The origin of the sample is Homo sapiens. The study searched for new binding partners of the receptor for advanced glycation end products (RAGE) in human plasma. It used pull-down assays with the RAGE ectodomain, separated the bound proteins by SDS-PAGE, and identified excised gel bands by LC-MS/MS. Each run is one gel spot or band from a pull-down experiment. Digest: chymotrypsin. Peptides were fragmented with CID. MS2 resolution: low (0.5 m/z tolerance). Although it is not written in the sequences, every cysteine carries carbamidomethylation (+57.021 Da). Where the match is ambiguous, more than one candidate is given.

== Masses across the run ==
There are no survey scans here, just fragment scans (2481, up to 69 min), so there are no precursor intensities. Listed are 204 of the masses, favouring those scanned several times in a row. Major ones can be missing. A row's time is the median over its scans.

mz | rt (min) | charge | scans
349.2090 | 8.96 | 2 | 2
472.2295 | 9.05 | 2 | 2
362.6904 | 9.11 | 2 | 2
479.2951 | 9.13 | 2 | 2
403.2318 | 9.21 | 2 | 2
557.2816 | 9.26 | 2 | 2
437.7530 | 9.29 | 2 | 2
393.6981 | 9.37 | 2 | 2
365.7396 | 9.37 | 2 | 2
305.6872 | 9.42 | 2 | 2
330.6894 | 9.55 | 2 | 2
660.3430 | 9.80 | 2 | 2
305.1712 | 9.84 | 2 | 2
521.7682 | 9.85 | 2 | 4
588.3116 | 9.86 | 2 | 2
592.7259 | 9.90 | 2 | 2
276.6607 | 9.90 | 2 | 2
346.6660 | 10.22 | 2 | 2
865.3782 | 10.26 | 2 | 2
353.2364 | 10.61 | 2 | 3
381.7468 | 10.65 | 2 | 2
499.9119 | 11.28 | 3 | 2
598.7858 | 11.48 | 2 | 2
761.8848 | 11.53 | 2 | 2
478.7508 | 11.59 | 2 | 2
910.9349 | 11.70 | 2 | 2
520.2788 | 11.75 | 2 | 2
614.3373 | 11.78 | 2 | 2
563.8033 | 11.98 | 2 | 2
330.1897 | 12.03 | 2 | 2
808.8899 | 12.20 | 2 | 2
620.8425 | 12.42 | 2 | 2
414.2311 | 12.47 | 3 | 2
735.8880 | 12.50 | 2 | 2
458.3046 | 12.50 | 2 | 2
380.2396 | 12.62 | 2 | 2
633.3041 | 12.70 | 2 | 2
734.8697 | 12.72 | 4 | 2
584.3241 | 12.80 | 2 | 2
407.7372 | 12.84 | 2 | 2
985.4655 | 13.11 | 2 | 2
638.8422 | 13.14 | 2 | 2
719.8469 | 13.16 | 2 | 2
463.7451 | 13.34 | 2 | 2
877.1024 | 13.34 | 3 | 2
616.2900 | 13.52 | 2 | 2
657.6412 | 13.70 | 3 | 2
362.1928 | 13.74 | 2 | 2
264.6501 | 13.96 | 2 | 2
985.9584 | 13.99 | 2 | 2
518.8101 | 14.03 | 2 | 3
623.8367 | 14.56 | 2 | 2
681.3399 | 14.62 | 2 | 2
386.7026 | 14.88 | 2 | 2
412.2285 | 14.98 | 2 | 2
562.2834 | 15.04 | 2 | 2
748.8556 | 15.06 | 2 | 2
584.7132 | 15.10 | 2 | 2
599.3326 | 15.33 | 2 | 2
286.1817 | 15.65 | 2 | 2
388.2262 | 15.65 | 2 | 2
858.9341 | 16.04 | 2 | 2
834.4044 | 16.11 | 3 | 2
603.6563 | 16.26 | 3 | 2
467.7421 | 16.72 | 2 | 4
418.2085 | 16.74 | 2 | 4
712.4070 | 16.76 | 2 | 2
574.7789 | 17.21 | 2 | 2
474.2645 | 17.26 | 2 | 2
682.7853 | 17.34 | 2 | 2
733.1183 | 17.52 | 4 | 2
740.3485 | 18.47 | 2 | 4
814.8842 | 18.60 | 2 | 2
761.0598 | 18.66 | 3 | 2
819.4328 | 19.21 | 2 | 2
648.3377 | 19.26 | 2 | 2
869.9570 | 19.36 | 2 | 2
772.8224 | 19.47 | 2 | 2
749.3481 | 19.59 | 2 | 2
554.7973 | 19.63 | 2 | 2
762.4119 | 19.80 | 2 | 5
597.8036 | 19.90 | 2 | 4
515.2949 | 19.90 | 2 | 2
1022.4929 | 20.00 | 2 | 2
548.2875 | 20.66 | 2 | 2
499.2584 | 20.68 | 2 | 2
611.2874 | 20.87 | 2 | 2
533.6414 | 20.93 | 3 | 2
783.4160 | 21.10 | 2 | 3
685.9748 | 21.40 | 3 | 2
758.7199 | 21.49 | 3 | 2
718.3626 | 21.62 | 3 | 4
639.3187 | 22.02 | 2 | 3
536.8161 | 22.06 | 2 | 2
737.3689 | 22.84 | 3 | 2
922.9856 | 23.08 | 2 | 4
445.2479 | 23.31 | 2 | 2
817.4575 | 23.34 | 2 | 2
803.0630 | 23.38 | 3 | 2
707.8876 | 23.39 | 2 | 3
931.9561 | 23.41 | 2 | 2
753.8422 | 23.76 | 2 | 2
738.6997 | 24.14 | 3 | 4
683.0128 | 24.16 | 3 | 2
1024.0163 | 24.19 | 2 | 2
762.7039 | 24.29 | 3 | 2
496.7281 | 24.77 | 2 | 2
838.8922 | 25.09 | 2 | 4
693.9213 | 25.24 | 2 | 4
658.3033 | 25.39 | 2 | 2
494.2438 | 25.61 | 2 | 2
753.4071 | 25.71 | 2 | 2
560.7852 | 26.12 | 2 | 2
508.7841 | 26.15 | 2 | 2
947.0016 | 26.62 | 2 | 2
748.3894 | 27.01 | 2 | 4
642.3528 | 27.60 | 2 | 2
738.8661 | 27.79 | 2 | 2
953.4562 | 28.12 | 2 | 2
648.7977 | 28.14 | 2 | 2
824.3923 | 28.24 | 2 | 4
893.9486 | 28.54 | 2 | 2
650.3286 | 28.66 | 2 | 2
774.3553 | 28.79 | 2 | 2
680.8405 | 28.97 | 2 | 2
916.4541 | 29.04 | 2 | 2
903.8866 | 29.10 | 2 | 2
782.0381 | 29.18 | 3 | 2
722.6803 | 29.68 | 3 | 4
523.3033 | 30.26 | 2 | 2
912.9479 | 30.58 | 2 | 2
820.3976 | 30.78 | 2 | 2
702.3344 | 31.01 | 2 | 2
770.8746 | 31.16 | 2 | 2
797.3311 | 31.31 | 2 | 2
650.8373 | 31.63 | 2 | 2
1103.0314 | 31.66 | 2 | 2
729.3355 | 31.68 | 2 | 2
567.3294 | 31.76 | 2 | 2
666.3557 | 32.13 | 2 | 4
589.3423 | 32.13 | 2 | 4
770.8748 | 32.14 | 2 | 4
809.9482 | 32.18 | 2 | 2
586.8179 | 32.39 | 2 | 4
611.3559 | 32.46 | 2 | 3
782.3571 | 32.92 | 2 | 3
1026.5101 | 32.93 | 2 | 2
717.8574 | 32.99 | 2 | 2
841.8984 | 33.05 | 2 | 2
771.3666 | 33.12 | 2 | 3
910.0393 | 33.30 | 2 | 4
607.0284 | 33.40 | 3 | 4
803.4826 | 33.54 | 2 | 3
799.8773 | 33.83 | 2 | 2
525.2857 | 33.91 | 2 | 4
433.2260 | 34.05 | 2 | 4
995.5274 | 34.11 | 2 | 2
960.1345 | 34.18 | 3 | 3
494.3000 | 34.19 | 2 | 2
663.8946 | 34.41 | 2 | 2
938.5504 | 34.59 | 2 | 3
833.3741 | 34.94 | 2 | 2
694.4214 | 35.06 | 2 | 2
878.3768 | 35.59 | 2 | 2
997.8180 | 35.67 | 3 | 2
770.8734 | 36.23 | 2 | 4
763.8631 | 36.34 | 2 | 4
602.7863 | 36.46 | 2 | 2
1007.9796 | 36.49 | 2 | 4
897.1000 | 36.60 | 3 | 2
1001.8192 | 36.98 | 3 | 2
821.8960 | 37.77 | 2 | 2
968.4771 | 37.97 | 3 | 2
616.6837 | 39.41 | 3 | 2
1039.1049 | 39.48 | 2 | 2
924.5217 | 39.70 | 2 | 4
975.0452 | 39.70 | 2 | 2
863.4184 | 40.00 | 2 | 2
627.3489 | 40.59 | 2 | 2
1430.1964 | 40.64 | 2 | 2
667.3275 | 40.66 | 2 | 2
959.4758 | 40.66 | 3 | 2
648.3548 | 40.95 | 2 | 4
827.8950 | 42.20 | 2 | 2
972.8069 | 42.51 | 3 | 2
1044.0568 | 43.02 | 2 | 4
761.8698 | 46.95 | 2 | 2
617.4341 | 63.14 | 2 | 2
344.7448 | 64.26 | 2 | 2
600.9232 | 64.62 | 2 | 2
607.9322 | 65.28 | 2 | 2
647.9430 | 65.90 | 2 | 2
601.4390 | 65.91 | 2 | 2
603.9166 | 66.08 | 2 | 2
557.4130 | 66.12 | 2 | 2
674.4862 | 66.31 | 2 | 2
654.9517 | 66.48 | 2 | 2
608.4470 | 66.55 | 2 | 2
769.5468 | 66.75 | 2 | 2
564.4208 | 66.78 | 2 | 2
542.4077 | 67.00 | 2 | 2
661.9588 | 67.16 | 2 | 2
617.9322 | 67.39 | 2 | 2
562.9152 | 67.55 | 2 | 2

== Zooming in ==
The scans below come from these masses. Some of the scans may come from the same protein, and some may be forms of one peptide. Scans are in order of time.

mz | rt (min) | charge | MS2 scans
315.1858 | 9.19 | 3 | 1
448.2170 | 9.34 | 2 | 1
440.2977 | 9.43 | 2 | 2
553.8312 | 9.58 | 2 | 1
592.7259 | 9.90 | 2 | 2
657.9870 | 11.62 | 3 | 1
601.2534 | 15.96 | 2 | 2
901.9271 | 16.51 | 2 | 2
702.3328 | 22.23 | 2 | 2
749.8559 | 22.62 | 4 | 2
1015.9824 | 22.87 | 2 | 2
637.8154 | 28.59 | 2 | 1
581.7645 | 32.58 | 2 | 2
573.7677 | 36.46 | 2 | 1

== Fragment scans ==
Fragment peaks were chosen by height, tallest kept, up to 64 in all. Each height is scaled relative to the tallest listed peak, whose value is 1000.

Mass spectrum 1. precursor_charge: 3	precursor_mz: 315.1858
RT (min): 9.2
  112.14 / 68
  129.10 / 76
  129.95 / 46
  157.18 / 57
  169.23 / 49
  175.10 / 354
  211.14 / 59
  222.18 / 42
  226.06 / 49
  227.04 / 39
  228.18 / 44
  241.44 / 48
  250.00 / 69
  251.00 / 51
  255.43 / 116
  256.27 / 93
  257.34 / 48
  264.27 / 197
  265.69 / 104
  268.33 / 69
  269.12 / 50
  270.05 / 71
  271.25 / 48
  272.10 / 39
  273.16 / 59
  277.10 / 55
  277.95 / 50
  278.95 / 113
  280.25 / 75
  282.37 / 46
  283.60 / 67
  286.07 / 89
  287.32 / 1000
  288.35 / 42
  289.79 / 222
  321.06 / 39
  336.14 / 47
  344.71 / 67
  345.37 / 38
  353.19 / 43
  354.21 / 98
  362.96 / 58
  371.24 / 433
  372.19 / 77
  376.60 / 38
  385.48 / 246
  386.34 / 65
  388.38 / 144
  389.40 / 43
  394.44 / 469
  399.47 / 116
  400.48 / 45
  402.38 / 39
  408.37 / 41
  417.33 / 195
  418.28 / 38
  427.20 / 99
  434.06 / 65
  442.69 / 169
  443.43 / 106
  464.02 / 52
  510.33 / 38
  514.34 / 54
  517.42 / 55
Putative IDs:
#1 RVDRIER	secure
Protein: Histidine-rich glycoprotein (HRG, P04196) (or a close relative)
Fragment assignments: y(1) = 175.10; b(4)-H2O++ = 255.43; b(4)++ = 264.27; y(4)++ = 287.32; b(3)-NH3 = 354.21; b(3) = 371.24; b(3) isotope = 372.19; b(6)++ or y(6)-H2O++ = 385.48; y(6)++ = 394.44; y(3) = 417.33; y(3) isotope = 418.28

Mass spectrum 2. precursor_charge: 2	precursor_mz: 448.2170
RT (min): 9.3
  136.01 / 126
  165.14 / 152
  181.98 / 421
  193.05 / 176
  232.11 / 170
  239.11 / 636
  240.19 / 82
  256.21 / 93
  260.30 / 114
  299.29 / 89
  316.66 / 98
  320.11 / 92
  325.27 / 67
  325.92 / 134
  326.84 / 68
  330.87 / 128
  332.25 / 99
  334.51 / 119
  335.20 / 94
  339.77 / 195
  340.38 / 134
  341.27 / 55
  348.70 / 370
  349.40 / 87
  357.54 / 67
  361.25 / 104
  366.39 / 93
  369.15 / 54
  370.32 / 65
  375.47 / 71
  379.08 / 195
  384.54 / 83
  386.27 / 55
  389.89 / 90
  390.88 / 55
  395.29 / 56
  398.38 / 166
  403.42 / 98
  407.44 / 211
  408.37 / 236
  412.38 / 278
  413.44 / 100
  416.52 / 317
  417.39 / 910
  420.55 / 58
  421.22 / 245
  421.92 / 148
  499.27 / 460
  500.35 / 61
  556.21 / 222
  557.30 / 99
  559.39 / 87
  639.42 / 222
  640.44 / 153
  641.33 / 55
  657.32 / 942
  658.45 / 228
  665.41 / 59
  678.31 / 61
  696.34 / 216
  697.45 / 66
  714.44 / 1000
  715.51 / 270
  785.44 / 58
Putative IDs:
#1 VRGGEGTGY	secure
Protein: Histidine-rich glycoprotein (HRG, P04196)
Fragment assignments: imm Y = 136.01; y(1) = 181.98; y(2) = 239.11; b(2) = 256.21; b(4) = 370.32; b(5) = 499.27; b(5) isotope = 500.35; b(6) = 556.21; b(6) isotope = 557.30; b(7) = 657.32; b(7) isotope = 658.45; b(8)-H2O = 696.34; b(8) = 714.44; b(8) isotope = 715.51

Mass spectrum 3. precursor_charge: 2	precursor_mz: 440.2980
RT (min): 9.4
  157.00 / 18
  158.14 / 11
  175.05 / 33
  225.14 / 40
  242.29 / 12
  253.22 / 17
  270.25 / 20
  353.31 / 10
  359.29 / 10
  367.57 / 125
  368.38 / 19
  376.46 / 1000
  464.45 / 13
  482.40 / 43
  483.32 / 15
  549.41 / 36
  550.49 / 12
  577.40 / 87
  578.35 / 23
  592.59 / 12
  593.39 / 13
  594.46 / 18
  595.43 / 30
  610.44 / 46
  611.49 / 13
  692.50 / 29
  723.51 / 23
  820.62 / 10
Putative IDs:
#1 RLPPLRK	secure
Protein: Histidine-rich glycoprotein (HRG, P04196)
Fragment assignments: b(6)++ = 367.57; a(5) = 549.41; b(5) = 577.40; b(5) isotope = 578.35; y(5) = 610.44; y(5) isotope = 611.49; y(6) = 723.51

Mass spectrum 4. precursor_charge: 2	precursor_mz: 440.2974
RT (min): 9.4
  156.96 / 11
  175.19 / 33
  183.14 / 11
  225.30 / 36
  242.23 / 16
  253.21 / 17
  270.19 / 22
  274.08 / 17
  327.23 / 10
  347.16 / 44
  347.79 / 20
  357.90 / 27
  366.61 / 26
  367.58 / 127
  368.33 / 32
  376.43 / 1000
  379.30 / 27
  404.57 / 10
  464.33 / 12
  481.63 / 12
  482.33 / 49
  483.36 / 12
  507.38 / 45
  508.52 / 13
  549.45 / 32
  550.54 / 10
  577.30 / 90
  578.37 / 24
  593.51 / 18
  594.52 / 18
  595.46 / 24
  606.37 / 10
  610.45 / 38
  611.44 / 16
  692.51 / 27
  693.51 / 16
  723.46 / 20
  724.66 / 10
The same precursor as scan 3 and at about the same time. Shared peaks include that scan's b(5), b(6)++ and y(5).
Putative IDs:
#1 RLPPLRK	probable
Protein: Histidine-rich glycoprotein (HRG, P04196)
Fragment assignments: b(2) = 270.19; b(6)++ = 367.58; a(5) = 549.45; b(5) = 577.30; b(5) isotope = 578.37; y(5) = 610.45; y(5) isotope = 611.44

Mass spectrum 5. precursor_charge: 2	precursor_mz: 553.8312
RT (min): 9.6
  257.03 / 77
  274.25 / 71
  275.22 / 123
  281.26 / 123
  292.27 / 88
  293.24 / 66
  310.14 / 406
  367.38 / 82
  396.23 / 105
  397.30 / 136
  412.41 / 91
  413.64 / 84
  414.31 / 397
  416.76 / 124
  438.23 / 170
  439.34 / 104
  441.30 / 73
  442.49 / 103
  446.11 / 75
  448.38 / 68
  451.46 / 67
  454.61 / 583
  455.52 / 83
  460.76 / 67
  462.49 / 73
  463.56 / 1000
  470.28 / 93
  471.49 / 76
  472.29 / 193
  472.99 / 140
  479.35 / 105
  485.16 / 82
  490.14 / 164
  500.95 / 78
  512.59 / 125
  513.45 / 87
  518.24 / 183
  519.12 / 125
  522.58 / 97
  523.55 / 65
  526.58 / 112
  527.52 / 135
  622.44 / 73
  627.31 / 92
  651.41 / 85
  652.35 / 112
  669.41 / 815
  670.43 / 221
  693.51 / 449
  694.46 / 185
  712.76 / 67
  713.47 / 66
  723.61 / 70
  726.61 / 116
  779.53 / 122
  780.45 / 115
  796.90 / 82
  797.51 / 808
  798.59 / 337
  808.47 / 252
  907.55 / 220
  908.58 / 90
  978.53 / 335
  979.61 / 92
Putative IDs:
#1 KAVDAALKKY	secure
Protein: Kininogen-1 (KNG1, P01042)
Fragment assignments: b(3)-H2O = 281.26; y(2)-H2O = 292.27; y(2) = 310.14; b(4)-H2O = 396.23; b(4)-NH3 = 397.30; b(4) = 414.31; y(3) = 438.23; y(8)++ = 454.61; b(9)++ = 463.56; b(5) = 485.16; y(5) = 622.44; b(7)-H2O = 651.41; b(7)-NH3 = 652.35; b(7) = 669.41; b(7) isotope = 670.43; y(6) = 693.51; y(6) isotope = 694.46; b(8)-H2O = 779.53; b(8) = 797.51; b(8) isotope = 798.59; y(7) = 808.47; y(8) = 907.55; y(9) = 978.53; y(9) isotope = 979.61

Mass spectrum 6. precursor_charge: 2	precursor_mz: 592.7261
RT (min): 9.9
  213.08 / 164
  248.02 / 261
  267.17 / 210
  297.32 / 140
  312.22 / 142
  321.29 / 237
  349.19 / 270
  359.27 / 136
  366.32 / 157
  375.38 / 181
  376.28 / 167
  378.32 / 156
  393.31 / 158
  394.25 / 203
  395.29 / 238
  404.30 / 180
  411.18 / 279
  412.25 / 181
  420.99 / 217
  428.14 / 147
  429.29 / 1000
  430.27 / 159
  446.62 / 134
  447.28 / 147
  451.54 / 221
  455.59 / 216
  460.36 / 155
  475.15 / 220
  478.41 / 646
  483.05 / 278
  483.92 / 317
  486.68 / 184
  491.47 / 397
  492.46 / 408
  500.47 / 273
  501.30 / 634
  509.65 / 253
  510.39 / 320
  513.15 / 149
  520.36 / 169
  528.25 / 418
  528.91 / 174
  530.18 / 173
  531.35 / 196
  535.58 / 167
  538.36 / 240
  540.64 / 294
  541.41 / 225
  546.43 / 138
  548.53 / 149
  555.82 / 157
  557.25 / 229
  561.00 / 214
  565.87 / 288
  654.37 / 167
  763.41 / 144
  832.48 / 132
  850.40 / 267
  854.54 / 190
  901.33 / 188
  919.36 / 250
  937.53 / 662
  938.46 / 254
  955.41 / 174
Putative IDs:
#1 SCSSCQHATF	secure
Protein: Histidine-rich glycoprotein (HRG, P04196)
Fragment assignments: b(2) = 248.02; y(2) = 267.17; a(4) = 394.25; b(4)-H2O = 404.30; y(4) = 475.15; b(9)++ = 510.39; y(6) = 763.41; y(7) = 850.40; b(8)-NH3 = 901.33; y(8) = 937.53; y(8) isotope = 938.46

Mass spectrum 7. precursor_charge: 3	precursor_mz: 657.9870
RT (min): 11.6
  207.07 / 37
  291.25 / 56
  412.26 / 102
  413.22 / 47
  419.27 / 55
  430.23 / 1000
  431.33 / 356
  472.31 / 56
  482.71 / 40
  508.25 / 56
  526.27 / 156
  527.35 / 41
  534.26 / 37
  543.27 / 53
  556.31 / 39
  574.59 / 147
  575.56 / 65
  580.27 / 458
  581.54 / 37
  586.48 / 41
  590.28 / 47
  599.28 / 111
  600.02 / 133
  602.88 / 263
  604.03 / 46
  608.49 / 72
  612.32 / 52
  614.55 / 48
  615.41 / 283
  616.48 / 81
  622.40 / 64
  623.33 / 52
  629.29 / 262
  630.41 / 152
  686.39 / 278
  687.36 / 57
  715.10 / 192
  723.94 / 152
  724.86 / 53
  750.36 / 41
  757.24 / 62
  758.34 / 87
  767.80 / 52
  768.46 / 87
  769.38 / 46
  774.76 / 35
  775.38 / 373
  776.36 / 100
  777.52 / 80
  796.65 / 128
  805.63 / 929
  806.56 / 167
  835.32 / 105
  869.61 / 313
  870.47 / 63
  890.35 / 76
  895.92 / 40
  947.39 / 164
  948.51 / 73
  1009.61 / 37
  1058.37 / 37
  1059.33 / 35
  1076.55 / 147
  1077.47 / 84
Putative IDs:
#1 SFKYEIKEGDCPVQSGK	secure
Protein: Kininogen-1 (KNG1, P01042)
Fragment assignments: a(2) = 207.07; y(3) = 291.25; y(4) = 419.27; b(4)-H2O = 508.25; b(4) = 526.27; b(4) isotope = 527.35; y(15)+++ = 580.27; b(10)++ = 599.28; y(11)++ = 602.88; y(6) = 615.41; y(6) isotope = 616.48; y(16)+++ = 629.29; y(13)++ = 723.94; b(6)-H2O = 750.36; y(7)-NH3 = 758.34; b(6) or b(13)-H2O++ = 768.46; y(7) = 775.38; y(7) isotope = 776.36; y(14)++ = 805.63; y(15)++ = 869.61; y(8) = 890.35; y(9) = 947.39; y(9) isotope = 948.51; y(10) = 1076.55; y(10) isotope = 1077.47

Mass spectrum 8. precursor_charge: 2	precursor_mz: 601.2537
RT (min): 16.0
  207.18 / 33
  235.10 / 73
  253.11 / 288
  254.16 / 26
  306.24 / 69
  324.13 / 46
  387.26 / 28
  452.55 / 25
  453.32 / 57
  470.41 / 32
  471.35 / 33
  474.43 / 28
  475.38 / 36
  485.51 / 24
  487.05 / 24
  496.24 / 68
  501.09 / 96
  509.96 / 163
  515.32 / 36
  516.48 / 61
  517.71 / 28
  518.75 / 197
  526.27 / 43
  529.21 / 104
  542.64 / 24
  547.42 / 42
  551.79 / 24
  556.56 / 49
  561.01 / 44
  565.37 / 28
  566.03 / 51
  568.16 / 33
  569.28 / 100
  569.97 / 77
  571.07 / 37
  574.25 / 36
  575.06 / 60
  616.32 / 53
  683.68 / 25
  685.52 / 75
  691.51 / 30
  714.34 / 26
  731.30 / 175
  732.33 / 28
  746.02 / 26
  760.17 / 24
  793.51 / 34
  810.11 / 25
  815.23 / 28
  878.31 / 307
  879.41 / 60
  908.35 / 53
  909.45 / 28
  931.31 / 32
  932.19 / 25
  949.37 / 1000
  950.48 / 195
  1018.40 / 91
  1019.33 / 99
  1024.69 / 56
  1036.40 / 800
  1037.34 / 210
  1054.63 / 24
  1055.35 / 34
Putative IDs:
#1 KEENDDFASF	secure
Protein: Histidine-rich glycoprotein (HRG, P04196)
Fragment assignments: y(2)-H2O = 235.10; y(2) = 253.11; y(3) = 324.13; b(3) = 387.26; y(4) = 471.35; b(4) = 501.09; b(9)++ = 518.75; y(5)-H2O = 568.16; b(5) = 616.32; b(6)-NH3 = 714.34; b(6) = 731.30; b(6) isotope = 732.33; y(7) = 815.23; b(7) = 878.31; b(7) isotope = 879.41; b(8)-H2O = 931.31; b(8) = 949.37; b(8) isotope = 950.48; b(9)-H2O = 1018.40; b(9)-NH3 = 1019.33; b(9) = 1036.40; b(9) isotope = 1037.34; y(9)-H2O = 1055.35

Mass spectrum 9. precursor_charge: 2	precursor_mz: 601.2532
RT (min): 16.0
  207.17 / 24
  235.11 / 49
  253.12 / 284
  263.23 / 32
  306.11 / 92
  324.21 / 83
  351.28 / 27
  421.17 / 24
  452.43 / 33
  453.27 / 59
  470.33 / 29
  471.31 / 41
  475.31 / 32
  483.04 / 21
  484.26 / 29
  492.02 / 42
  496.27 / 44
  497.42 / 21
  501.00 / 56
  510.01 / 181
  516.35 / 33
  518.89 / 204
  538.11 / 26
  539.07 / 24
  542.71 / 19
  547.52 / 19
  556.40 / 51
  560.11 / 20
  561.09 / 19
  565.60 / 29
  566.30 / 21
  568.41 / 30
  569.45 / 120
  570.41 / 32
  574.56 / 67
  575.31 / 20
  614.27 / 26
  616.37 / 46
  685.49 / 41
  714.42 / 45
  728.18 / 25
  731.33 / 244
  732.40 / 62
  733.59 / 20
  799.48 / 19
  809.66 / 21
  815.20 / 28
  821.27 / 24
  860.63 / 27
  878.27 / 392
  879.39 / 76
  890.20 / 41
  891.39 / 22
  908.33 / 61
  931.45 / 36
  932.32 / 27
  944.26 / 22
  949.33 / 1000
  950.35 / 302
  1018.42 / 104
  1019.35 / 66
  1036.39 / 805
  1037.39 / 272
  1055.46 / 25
Same precursor as scan 8 and at about the same time. Recurring here: that scan's b(7), b(8), b(9), b(9)++, y(2), y(3), y(4) and y(7).
Putative IDs:
#1 KEENDDFASF	secure
Protein: Histidine-rich glycoprotein (HRG, P04196)
Fragment assignments: y(2)-H2O = 235.11; y(2) = 253.12; y(3)-H2O = 306.11; y(3) = 324.21; y(4)-H2O = 453.27; y(4) = 471.31; b(4)-NH3 = 484.26; b(9)++ = 518.89; b(5) = 616.37; b(6) = 731.33; b(6) isotope = 732.40; y(7) = 815.20; b(7) = 878.27; b(7) isotope = 879.39; b(8)-H2O = 931.45; y(8) = 944.26; b(8) = 949.33; b(8) isotope = 950.35; b(9)-H2O = 1018.42; b(9) = 1036.39; b(9) isotope = 1037.39; y(9)-H2O = 1055.46

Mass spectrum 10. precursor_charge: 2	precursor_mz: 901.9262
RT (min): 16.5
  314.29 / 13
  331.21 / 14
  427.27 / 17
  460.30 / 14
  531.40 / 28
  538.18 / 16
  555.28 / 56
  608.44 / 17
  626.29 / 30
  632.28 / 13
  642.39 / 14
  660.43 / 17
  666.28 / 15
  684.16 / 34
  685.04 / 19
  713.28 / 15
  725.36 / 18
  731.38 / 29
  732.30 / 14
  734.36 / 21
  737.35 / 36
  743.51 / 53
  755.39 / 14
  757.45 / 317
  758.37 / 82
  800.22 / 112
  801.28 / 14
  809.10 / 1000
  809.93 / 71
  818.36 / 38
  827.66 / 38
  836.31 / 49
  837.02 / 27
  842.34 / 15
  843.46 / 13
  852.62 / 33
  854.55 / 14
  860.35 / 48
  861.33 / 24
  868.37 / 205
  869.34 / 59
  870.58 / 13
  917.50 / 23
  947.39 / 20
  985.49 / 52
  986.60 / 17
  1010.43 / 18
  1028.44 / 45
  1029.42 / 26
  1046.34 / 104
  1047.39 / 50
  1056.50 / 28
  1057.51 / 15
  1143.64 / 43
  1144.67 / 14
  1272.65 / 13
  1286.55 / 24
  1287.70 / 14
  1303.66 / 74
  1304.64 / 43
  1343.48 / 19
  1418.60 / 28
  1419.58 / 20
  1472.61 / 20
Putative IDs:
#1 VSPTDCSAVEPEAEKAL	secure
Protein: Histidine-rich glycoprotein (HRG, P04196)
Fragment assignments: y(4) = 460.30; y(5) = 531.40; y(7) = 757.45; y(7) isotope = 758.37; b(8)-H2O or y(15)-H2O++ = 800.22; y(15)++ = 809.10; b(8) = 818.36; y(16)++ = 852.62; y(8)-H2O = 868.37; y(8)-H2O isotope = 869.34; b(9) = 917.50; y(9) = 985.49; y(9) isotope = 986.60; b(10)-H2O = 1028.44; b(10)-H2O isotope = 1029.42; b(10) = 1046.34; b(10) isotope = 1047.39; y(10) = 1056.50; y(10) isotope = 1057.51; y(12)-NH3 = 1286.55; y(12)-NH3 isotope = 1287.70; y(12) = 1303.66; y(12) isotope = 1304.64; y(13) = 1418.60; y(13) isotope = 1419.58; b(14) = 1472.61

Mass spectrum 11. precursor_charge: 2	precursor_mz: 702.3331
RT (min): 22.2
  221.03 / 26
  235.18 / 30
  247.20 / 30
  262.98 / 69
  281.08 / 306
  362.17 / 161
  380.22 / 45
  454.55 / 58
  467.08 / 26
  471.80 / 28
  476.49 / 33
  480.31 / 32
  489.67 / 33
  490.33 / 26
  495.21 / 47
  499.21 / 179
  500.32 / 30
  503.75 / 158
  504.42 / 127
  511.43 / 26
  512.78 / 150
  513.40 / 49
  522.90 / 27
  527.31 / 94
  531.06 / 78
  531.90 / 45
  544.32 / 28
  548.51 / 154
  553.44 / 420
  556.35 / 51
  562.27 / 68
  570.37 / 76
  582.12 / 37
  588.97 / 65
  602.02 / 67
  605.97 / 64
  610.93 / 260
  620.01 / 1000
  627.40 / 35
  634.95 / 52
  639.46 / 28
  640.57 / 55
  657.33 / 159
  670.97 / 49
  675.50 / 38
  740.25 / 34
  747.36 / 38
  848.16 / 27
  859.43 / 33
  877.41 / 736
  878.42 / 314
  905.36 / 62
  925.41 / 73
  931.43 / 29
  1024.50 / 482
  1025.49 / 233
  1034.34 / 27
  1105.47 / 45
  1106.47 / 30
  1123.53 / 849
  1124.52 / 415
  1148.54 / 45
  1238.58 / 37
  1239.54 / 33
Compared with scan 2, this peptide measures about 508.23 Da heavier. Shared peaks include scan 2's b(5), b(6) and b(7). Moved by the same mass: scan 2's y(2) to 747.36 (y(6) here).
Putative IDs:
#1 VRGGEGTGYFVDF	secure
Protein: Histidine-rich glycoprotein (HRG, P04196)
Fragment assignments: y(2) = 281.08; y(3)-H2O = 362.17; y(3) = 380.22; b(5) = 499.21; b(5) isotope = 500.32; b(10)-H2O++ = 503.75; b(10)++ = 512.78; y(4) = 527.31; b(11)-H2O++ = 553.44; b(6) = 556.35; b(12)-H2O++ = 610.93; b(12)++ = 620.01; b(7)-H2O = 639.46; b(7) = 657.33; y(6) = 747.36; b(9)-H2O = 859.43; b(9) = 877.41; b(9) isotope = 878.42; y(8) = 905.36; b(10) = 1024.50; b(10) isotope = 1025.49; y(9) = 1034.34; b(11)-H2O = 1105.47; b(11) = 1123.53; b(11) isotope = 1124.52; y(11) = 1148.54; b(12) = 1238.58; b(12) isotope = 1239.54

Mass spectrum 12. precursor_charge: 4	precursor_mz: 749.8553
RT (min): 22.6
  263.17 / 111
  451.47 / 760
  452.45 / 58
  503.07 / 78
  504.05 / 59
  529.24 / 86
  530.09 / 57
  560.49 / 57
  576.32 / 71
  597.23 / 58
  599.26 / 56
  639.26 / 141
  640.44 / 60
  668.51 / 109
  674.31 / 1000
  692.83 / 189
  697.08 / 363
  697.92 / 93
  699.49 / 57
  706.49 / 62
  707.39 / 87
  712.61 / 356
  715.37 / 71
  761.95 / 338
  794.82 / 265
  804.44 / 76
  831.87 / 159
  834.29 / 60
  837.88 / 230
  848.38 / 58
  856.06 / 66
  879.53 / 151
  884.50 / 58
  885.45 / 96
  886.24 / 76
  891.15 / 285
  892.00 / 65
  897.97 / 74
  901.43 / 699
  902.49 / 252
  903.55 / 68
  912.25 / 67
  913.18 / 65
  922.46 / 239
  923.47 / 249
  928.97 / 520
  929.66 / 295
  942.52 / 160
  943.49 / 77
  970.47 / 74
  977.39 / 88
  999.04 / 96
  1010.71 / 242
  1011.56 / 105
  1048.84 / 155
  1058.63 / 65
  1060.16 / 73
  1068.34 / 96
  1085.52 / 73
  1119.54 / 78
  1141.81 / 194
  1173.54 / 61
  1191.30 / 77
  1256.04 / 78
Putative IDs:
#1 VINCEVFDPQEHENIN[Deamidated]GVPPHLGHPF	favoured
#2 VINCEVFDPQEHEN[Deamidated]INGVPPHLGHPF	outside chance
Protein: Histidine-rich glycoprotein (HRG, P04196)
Fragment assignments (best match): y(2) = 263.17; y(8)++ = 451.47; y(10)++ = 529.24; y(18)+++ = 674.31; y(6) = 707.39; y(19)+++ = 712.61; b(6) = 715.37; y(21)+++ = 794.82; y(7) = 804.44; y(23)+++ = 891.15; y(16)++ = 897.97; y(8) = 901.43; y(8) isotope = 902.49; y(24)+++ = 928.97; b(16)++ = 970.47; b(8) = 977.39; b(17)++ = 999.04; y(18)++ = 1010.71; b(18)++ = 1048.84; y(19)++ = 1068.34; y(20)++ = 1141.81; y(21)++ = 1191.30

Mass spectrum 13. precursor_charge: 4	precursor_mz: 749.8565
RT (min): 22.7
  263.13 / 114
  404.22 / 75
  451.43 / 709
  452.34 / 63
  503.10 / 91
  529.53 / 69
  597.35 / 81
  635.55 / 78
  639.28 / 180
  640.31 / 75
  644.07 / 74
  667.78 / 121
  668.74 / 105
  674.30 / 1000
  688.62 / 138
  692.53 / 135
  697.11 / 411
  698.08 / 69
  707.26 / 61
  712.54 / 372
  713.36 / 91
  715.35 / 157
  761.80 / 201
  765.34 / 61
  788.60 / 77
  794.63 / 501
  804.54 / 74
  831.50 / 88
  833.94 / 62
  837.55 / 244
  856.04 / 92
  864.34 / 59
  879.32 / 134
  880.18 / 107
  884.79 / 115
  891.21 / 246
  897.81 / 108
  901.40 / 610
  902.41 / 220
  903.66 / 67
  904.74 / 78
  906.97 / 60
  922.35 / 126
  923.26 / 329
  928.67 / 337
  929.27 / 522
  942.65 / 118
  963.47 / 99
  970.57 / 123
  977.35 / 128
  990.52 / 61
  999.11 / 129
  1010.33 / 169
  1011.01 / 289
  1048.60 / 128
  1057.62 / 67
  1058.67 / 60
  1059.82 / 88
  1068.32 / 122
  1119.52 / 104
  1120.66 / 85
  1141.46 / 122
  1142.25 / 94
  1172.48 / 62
Putative IDs:
#1 VINCEVFDPQEHENIN[Deamidated]GVPPHLGHPF	probable
Protein: Histidine-rich glycoprotein (HRG, P04196)
Fragment assignments: y(2) = 263.13; y(8)++ = 451.43; y(10)++ = 529.53; y(18)+++ = 674.30; y(6) = 707.26; y(19)+++ = 712.54; b(6) = 715.35; y(21)+++ = 794.63; y(7) = 804.54; y(22)+++ = 837.55; y(16)++ = 897.81; y(8) = 901.40; y(8) isotope = 902.41; y(24)+++ = 928.67; b(16)++ = 970.57; b(8) = 977.35; b(17)++ = 999.11; y(18)++ = 1010.33; b(18)++ = 1048.60; y(10) = 1057.62; y(19)++ = 1068.32; y(20)++ = 1141.46; y(11) = 1172.48

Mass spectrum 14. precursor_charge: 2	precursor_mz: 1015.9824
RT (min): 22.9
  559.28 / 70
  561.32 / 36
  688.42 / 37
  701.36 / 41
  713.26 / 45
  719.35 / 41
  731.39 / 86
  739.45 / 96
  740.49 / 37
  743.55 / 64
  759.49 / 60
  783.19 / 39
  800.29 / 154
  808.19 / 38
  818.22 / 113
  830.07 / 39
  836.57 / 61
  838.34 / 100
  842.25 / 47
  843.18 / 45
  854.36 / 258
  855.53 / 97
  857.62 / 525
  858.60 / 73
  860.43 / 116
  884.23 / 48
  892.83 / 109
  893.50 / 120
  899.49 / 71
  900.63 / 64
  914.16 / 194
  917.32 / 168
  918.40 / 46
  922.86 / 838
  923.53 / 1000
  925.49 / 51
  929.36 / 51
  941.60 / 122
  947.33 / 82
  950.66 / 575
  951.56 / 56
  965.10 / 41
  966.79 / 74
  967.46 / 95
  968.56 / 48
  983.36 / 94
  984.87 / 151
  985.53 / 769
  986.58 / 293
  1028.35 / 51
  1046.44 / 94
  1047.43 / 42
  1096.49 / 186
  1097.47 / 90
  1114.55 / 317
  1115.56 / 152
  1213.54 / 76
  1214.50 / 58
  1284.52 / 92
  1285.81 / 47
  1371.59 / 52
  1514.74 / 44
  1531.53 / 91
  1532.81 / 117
Against scan 10, the neutral mass is about 228.11 Da heavier. The peaks in common include that scan's b(8), b(9) and b(10). Shifted by that mass: that scan's y(4) to 688.42 (y(6) here), y(5) to 759.49 (y(7) here), y(7) to 985.53 (y(9) here), y(9) to 1213.54 (y(11) here), y(10) to 1284.52 (y(12) here).
Putative IDs:
#1 VSPTDCSAVEPEAEKALDL	secure
Protein: Histidine-rich glycoprotein (HRG, P04196)
Fragment assignments: y(5) = 559.28; y(6) = 688.42; a(7) = 719.35; y(7) = 759.49; b(8)-H2O = 800.29; b(8) = 818.22; b(9)-H2O = 899.49; y(17)-H2O++ = 914.16; b(9) = 917.32; b(9) isotope = 918.40; y(17)++ = 922.86; b(18)++ = 950.66; y(9)-H2O = 967.46; y(9) = 985.53; y(9) isotope = 986.58; b(10)-H2O = 1028.35; b(10) = 1046.44; b(10) isotope = 1047.43; y(10)-H2O = 1096.49; y(10)-H2O isotope = 1097.47; y(10) = 1114.55; y(10) isotope = 1115.56; y(11) = 1213.54; y(11) isotope = 1214.50; y(12) = 1284.52; y(14)-NH3 = 1514.74

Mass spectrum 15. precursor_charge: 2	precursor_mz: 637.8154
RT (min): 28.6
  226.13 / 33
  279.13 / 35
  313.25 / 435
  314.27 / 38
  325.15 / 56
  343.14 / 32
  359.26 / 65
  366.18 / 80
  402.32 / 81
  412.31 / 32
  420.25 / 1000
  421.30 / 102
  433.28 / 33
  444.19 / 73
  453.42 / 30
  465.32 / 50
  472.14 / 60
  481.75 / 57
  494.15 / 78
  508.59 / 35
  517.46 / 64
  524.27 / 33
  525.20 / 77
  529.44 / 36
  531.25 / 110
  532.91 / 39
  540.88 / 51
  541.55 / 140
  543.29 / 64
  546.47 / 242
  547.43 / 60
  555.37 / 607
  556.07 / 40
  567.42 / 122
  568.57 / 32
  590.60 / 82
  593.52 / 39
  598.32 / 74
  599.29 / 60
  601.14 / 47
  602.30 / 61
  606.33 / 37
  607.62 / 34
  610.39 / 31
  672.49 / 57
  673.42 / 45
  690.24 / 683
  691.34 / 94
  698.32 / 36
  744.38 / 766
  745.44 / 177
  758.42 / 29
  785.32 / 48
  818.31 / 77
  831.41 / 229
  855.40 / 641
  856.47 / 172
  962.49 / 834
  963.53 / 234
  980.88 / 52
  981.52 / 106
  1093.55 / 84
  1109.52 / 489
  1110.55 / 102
Putative IDs:
#1 KSGFPQVSMFF	secure
Protein: Histidine-rich glycoprotein (HRG, P04196)
Fragment assignments: y(2) = 313.25; b(4)-H2O = 402.32; b(4) = 420.25; b(4) isotope = 421.30; y(3) = 444.19; y(4) = 531.25; b(10)-H2O++ = 546.47; b(10)++ = 555.37; b(7) = 744.38; b(7) isotope = 745.44; y(6) = 758.42; b(8) = 831.41; y(7) = 855.40; y(7) isotope = 856.47; b(9) = 962.49; b(9) isotope = 963.53; b(10) = 1109.52; b(10) isotope = 1110.55

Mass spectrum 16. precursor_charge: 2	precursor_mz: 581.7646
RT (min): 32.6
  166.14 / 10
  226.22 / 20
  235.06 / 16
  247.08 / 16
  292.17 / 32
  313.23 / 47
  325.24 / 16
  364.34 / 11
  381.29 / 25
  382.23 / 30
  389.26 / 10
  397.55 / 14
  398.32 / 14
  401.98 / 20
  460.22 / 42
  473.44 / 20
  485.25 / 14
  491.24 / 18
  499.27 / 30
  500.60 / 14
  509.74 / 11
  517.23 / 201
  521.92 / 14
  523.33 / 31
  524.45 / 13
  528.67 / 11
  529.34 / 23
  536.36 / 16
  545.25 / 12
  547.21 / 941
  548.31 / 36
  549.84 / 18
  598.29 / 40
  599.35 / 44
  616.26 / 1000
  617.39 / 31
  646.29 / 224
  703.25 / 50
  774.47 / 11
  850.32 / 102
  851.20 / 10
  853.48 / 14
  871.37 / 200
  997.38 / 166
Compared with scan 15, this peptide measures about 112.10 Da lighter. Recurring here: that scan's y(2). Shifted by that mass: scan 15's b(9) to 850.32 (b(8) here), b(10) to 997.38 (b(9) here), y(6) to 646.29 (y(5) here).
Putative IDs:
#1 SGFPQVSM[Oxidation]FF	secure
Protein: Histidine-rich glycoprotein (HRG, P04196)
Fragment assignments: b(3) = 292.17; y(2) = 313.23; y(3) = 460.22; b(5)-H2O = 499.27; b(5) = 517.23; y(4) = 547.21; y(4) isotope = 548.31; b(6)-H2O = 598.29; b(6)-NH3 = 599.35; b(6) = 616.26; b(6) isotope = 617.39; y(5) = 646.29; b(7) = 703.25; b(8) = 850.32; b(8) isotope = 851.20; y(7) = 871.37; b(9) = 997.38

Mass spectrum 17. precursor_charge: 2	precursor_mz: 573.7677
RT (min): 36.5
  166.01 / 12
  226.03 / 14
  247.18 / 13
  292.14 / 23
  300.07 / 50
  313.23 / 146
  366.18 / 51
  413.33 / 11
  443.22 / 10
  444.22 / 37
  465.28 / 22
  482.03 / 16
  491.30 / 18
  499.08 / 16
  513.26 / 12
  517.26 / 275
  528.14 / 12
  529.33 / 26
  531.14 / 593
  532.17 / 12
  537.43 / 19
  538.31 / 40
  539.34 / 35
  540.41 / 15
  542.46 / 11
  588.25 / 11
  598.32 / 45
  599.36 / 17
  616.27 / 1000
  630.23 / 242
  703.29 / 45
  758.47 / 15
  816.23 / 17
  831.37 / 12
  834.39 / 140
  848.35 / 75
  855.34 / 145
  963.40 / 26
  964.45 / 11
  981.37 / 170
Compared with scan 16, the neutral mass is about 15.99 Da lighter. Shared peaks include scan 16's b(3), b(5), b(6), b(7) and y(2). Shifted by that mass: that scan's b(8) to 834.39, b(9) to 981.37, y(3) to 444.22, y(4) to 531.14, y(5) to 630.23.
Putative IDs:
#1 SGFPQVSMFF	secure
Protein: Histidine-rich glycoprotein (HRG, P04196)
Fragment assignments: y(1) = 166.01; b(3) = 292.14; y(2) = 313.23; y(3) = 444.22; b(5) = 517.26; y(4) = 531.14; y(4) isotope = 532.17; b(6)-H2O = 598.32; b(6)-H2O isotope = 599.36; b(6) = 616.27; y(5) = 630.23; b(7) = 703.29; b(8) = 834.39; y(7) = 855.34; b(9)-H2O = 963.40; b(9) = 981.37

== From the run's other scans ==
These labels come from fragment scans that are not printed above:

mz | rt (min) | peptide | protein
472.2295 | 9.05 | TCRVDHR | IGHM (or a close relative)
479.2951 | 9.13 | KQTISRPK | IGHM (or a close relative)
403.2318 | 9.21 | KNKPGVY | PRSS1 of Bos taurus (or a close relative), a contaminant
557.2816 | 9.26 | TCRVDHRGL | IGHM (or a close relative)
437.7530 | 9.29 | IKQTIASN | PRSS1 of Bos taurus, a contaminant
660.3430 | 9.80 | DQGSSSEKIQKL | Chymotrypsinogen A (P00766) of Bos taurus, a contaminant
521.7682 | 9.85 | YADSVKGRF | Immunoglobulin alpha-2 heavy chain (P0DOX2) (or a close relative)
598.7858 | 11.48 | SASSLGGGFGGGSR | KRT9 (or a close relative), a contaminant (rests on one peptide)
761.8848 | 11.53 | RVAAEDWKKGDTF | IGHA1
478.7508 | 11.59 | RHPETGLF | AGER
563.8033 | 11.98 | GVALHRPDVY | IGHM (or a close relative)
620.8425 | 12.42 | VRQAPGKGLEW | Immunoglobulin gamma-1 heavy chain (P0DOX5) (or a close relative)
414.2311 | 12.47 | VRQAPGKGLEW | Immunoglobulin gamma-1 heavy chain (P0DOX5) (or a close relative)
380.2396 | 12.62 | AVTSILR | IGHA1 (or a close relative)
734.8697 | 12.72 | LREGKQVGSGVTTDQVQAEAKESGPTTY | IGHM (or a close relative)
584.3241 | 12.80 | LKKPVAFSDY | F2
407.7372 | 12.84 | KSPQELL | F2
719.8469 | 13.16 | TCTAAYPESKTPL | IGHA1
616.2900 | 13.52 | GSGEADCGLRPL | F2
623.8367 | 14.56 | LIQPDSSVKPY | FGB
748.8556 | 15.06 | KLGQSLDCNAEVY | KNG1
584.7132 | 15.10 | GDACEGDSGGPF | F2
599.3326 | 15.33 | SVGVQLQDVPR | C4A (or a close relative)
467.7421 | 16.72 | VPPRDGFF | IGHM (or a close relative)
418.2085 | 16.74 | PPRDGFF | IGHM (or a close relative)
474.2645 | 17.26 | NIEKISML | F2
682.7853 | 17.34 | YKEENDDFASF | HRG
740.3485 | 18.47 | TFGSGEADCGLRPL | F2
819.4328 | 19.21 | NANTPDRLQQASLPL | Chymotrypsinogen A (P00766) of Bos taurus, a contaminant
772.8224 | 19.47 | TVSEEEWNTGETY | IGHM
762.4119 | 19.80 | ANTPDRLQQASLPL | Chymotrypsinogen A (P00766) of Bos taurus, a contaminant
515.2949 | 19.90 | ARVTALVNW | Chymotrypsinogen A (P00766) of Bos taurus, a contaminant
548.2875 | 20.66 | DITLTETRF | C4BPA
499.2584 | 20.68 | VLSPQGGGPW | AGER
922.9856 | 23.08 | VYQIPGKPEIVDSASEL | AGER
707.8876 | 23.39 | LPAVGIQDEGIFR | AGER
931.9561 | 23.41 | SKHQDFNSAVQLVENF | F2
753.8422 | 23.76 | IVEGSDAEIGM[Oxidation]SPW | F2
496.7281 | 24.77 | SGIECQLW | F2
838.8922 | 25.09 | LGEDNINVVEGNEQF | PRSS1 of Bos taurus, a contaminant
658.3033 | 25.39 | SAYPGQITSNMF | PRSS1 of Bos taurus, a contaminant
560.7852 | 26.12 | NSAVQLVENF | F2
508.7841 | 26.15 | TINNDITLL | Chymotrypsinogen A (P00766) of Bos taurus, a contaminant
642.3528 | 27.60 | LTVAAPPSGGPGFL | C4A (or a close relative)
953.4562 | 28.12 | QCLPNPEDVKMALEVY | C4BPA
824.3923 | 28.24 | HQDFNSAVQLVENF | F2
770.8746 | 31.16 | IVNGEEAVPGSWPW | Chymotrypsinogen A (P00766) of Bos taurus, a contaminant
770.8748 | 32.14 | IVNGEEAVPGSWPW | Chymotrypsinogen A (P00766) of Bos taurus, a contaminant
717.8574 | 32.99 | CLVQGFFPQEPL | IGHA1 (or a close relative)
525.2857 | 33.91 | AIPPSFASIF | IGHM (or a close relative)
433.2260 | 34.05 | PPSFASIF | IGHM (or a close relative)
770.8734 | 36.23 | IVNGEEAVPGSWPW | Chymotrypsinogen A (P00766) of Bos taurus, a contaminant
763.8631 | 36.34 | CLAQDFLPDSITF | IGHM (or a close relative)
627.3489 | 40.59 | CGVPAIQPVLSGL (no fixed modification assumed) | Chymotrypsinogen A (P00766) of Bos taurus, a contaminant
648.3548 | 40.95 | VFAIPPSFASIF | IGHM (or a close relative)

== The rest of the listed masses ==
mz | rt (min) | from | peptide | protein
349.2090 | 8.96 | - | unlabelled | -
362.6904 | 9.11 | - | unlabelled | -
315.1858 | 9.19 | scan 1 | RVDRIER | HRG (or a close relative)
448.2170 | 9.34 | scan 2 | VRGGEGTGY | HRG
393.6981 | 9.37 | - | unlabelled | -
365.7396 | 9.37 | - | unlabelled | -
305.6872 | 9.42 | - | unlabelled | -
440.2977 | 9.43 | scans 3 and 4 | RLPPLRK | HRG
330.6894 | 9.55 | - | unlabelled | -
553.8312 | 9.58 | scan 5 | KAVDAALKKY | KNG1
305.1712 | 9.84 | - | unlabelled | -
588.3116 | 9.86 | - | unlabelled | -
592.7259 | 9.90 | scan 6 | SCSSCQHATF | HRG
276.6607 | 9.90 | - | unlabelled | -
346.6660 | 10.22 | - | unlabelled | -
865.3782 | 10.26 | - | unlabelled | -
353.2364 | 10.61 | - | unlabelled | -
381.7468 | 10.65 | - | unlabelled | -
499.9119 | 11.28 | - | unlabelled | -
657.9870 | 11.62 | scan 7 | SFKYEIKEGDCPVQSGK | KNG1
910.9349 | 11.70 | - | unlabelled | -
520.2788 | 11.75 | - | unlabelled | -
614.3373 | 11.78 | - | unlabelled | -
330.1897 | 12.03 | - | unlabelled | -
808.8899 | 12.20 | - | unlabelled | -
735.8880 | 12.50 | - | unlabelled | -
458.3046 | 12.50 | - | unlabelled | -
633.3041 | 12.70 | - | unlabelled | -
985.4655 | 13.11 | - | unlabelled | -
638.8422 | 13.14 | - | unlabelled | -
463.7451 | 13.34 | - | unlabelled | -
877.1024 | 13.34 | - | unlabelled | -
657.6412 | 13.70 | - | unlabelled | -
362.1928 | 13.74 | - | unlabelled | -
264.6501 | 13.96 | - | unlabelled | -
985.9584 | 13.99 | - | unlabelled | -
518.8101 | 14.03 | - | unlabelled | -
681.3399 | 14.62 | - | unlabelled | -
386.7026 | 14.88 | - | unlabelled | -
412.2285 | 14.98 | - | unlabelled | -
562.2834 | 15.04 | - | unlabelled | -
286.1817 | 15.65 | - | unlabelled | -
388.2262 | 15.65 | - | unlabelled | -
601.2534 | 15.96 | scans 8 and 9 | KEENDDFASF | HRG
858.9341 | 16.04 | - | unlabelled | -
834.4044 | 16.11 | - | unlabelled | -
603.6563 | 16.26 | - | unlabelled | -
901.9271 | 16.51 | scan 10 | VSPTDCSAVEPEAEKAL | HRG
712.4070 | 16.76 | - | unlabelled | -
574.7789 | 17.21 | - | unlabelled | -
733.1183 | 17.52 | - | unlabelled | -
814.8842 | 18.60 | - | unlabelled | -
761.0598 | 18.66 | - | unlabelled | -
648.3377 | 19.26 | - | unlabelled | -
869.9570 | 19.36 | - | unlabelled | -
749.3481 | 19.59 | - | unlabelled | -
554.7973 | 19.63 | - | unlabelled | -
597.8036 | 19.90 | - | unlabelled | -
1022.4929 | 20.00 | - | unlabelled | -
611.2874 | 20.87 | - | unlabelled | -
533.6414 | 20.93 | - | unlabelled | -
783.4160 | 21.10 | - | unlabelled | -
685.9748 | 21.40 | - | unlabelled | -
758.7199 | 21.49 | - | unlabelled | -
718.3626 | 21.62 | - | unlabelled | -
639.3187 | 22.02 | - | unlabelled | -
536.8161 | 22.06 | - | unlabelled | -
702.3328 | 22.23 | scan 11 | VRGGEGTGYFVDF | HRG
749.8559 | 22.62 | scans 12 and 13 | VINCEVFDPQEHENIN[Deamidated]GVPPHLGHPF | HRG
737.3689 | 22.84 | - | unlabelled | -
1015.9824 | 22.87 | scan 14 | VSPTDCSAVEPEAEKALDL | HRG
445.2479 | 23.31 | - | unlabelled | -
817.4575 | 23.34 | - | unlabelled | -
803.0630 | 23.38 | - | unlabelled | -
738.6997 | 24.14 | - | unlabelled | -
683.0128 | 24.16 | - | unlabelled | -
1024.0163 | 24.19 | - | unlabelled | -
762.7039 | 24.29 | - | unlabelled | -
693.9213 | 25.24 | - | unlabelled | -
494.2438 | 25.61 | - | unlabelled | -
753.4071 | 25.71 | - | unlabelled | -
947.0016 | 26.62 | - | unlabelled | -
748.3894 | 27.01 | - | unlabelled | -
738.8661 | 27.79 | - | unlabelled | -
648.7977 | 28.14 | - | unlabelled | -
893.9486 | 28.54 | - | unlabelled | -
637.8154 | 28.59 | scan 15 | KSGFPQVSMFF | HRG
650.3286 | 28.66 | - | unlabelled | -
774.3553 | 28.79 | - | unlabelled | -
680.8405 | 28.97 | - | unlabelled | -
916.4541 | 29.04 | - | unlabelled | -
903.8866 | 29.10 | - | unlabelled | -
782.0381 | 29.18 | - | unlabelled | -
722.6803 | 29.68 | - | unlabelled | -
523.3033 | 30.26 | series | likely a PEG-type polymer or detergent, one of a series 44.026 Da apart in neutral mass | -
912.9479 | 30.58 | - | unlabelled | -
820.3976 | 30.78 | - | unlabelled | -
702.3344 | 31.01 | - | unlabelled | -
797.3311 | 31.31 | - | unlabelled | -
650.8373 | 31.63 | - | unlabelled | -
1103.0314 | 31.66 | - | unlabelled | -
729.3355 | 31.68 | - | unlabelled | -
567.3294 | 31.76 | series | likely a PEG-type polymer or detergent, one of a series 44.026 Da apart in neutral mass | -
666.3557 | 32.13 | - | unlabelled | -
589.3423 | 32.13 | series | likely a PEG-type polymer or detergent, one of a series 44.026 Da apart in neutral mass | -
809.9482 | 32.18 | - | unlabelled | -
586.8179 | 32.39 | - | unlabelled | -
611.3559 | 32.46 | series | likely a PEG-type polymer or detergent, one of a series 44.026 Da apart in neutral mass | -
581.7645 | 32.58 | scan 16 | SGFPQVSM[Oxidation]FF | HRG
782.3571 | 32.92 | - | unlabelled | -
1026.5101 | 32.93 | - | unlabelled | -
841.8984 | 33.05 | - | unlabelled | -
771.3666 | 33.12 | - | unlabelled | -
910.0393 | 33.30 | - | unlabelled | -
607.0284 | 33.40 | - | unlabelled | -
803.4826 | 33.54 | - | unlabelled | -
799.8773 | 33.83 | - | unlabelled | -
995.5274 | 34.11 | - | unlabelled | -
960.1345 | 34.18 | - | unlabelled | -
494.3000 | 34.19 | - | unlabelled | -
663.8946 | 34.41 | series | likely a PEG-type polymer or detergent, one of a series 44.026 Da apart in neutral mass | -
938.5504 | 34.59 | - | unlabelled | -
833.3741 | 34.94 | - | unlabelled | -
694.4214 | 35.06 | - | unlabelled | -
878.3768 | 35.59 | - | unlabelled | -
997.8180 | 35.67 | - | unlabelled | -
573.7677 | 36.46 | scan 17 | SGFPQVSMFF | HRG
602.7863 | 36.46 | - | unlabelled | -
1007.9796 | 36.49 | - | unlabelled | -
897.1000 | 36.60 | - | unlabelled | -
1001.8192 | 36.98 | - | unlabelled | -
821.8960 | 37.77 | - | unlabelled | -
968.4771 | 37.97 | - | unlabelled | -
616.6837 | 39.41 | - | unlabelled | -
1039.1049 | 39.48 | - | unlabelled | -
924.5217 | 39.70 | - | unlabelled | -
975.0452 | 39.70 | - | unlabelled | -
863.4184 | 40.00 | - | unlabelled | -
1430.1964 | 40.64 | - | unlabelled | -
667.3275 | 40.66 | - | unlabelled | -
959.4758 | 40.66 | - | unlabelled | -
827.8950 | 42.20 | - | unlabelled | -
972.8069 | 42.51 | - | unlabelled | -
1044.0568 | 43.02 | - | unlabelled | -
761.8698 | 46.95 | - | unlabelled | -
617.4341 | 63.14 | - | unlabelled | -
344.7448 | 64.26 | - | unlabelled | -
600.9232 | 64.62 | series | likely a PEG-type polymer or detergent, one of a series 44.026 Da apart in neutral mass | -
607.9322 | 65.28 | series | likely a PEG-type polymer or detergent, one of a series 44.026 Da apart in neutral mass | -
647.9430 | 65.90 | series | likely a PEG-type polymer or detergent, one of a series 44.026 Da apart in neutral mass | -
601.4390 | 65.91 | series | likely a PEG-type polymer or detergent, one of a series 44.026 Da apart in neutral mass | -
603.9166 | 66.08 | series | likely a PEG-type polymer or detergent, one of a series 44.026 Da apart in neutral mass | -
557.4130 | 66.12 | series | likely a PEG-type polymer or detergent, one of a series 44.026 Da apart in neutral mass | -
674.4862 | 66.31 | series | likely a PEG-type polymer or detergent, one of a series 44.026 Da apart in neutral mass | -
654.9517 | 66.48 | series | likely a PEG-type polymer or detergent, one of a series 44.026 Da apart in neutral mass | -
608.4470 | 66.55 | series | likely a PEG-type polymer or detergent, one of a series 44.026 Da apart in neutral mass | -
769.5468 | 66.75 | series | likely a PEG-type polymer or detergent, one of a series 44.026 Da apart in neutral mass | -
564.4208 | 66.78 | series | likely a PEG-type polymer or detergent, one of a series 44.026 Da apart in neutral mass | -
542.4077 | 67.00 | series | likely a PEG-type polymer or detergent, one of a series 44.026 Da apart in neutral mass | -
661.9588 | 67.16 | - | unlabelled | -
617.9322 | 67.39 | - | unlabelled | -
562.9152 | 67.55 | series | likely a PEG-type polymer or detergent, one of a series 44.026 Da apart in neutral mass | -

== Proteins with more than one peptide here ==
- Scans 1, 2, 3, 4, 6, 8, 9, 10, 11, 12, 13, 14, 15, 16 and 17: 11 peptides of Histidine-rich glycoprotein (HRG, P04196). These scans cover residues 19-37, 166-182, 186-198, 238-263, 323-332, 460-466 and 509-519 of its 525 residues. 1 of the peptides could also come from a close relative.
- Scans 5 and 7: 2 peptides of Kininogen-1 (KNG1, P01042). These scans cover residues 35-44 and 73-89 of its 644 residues.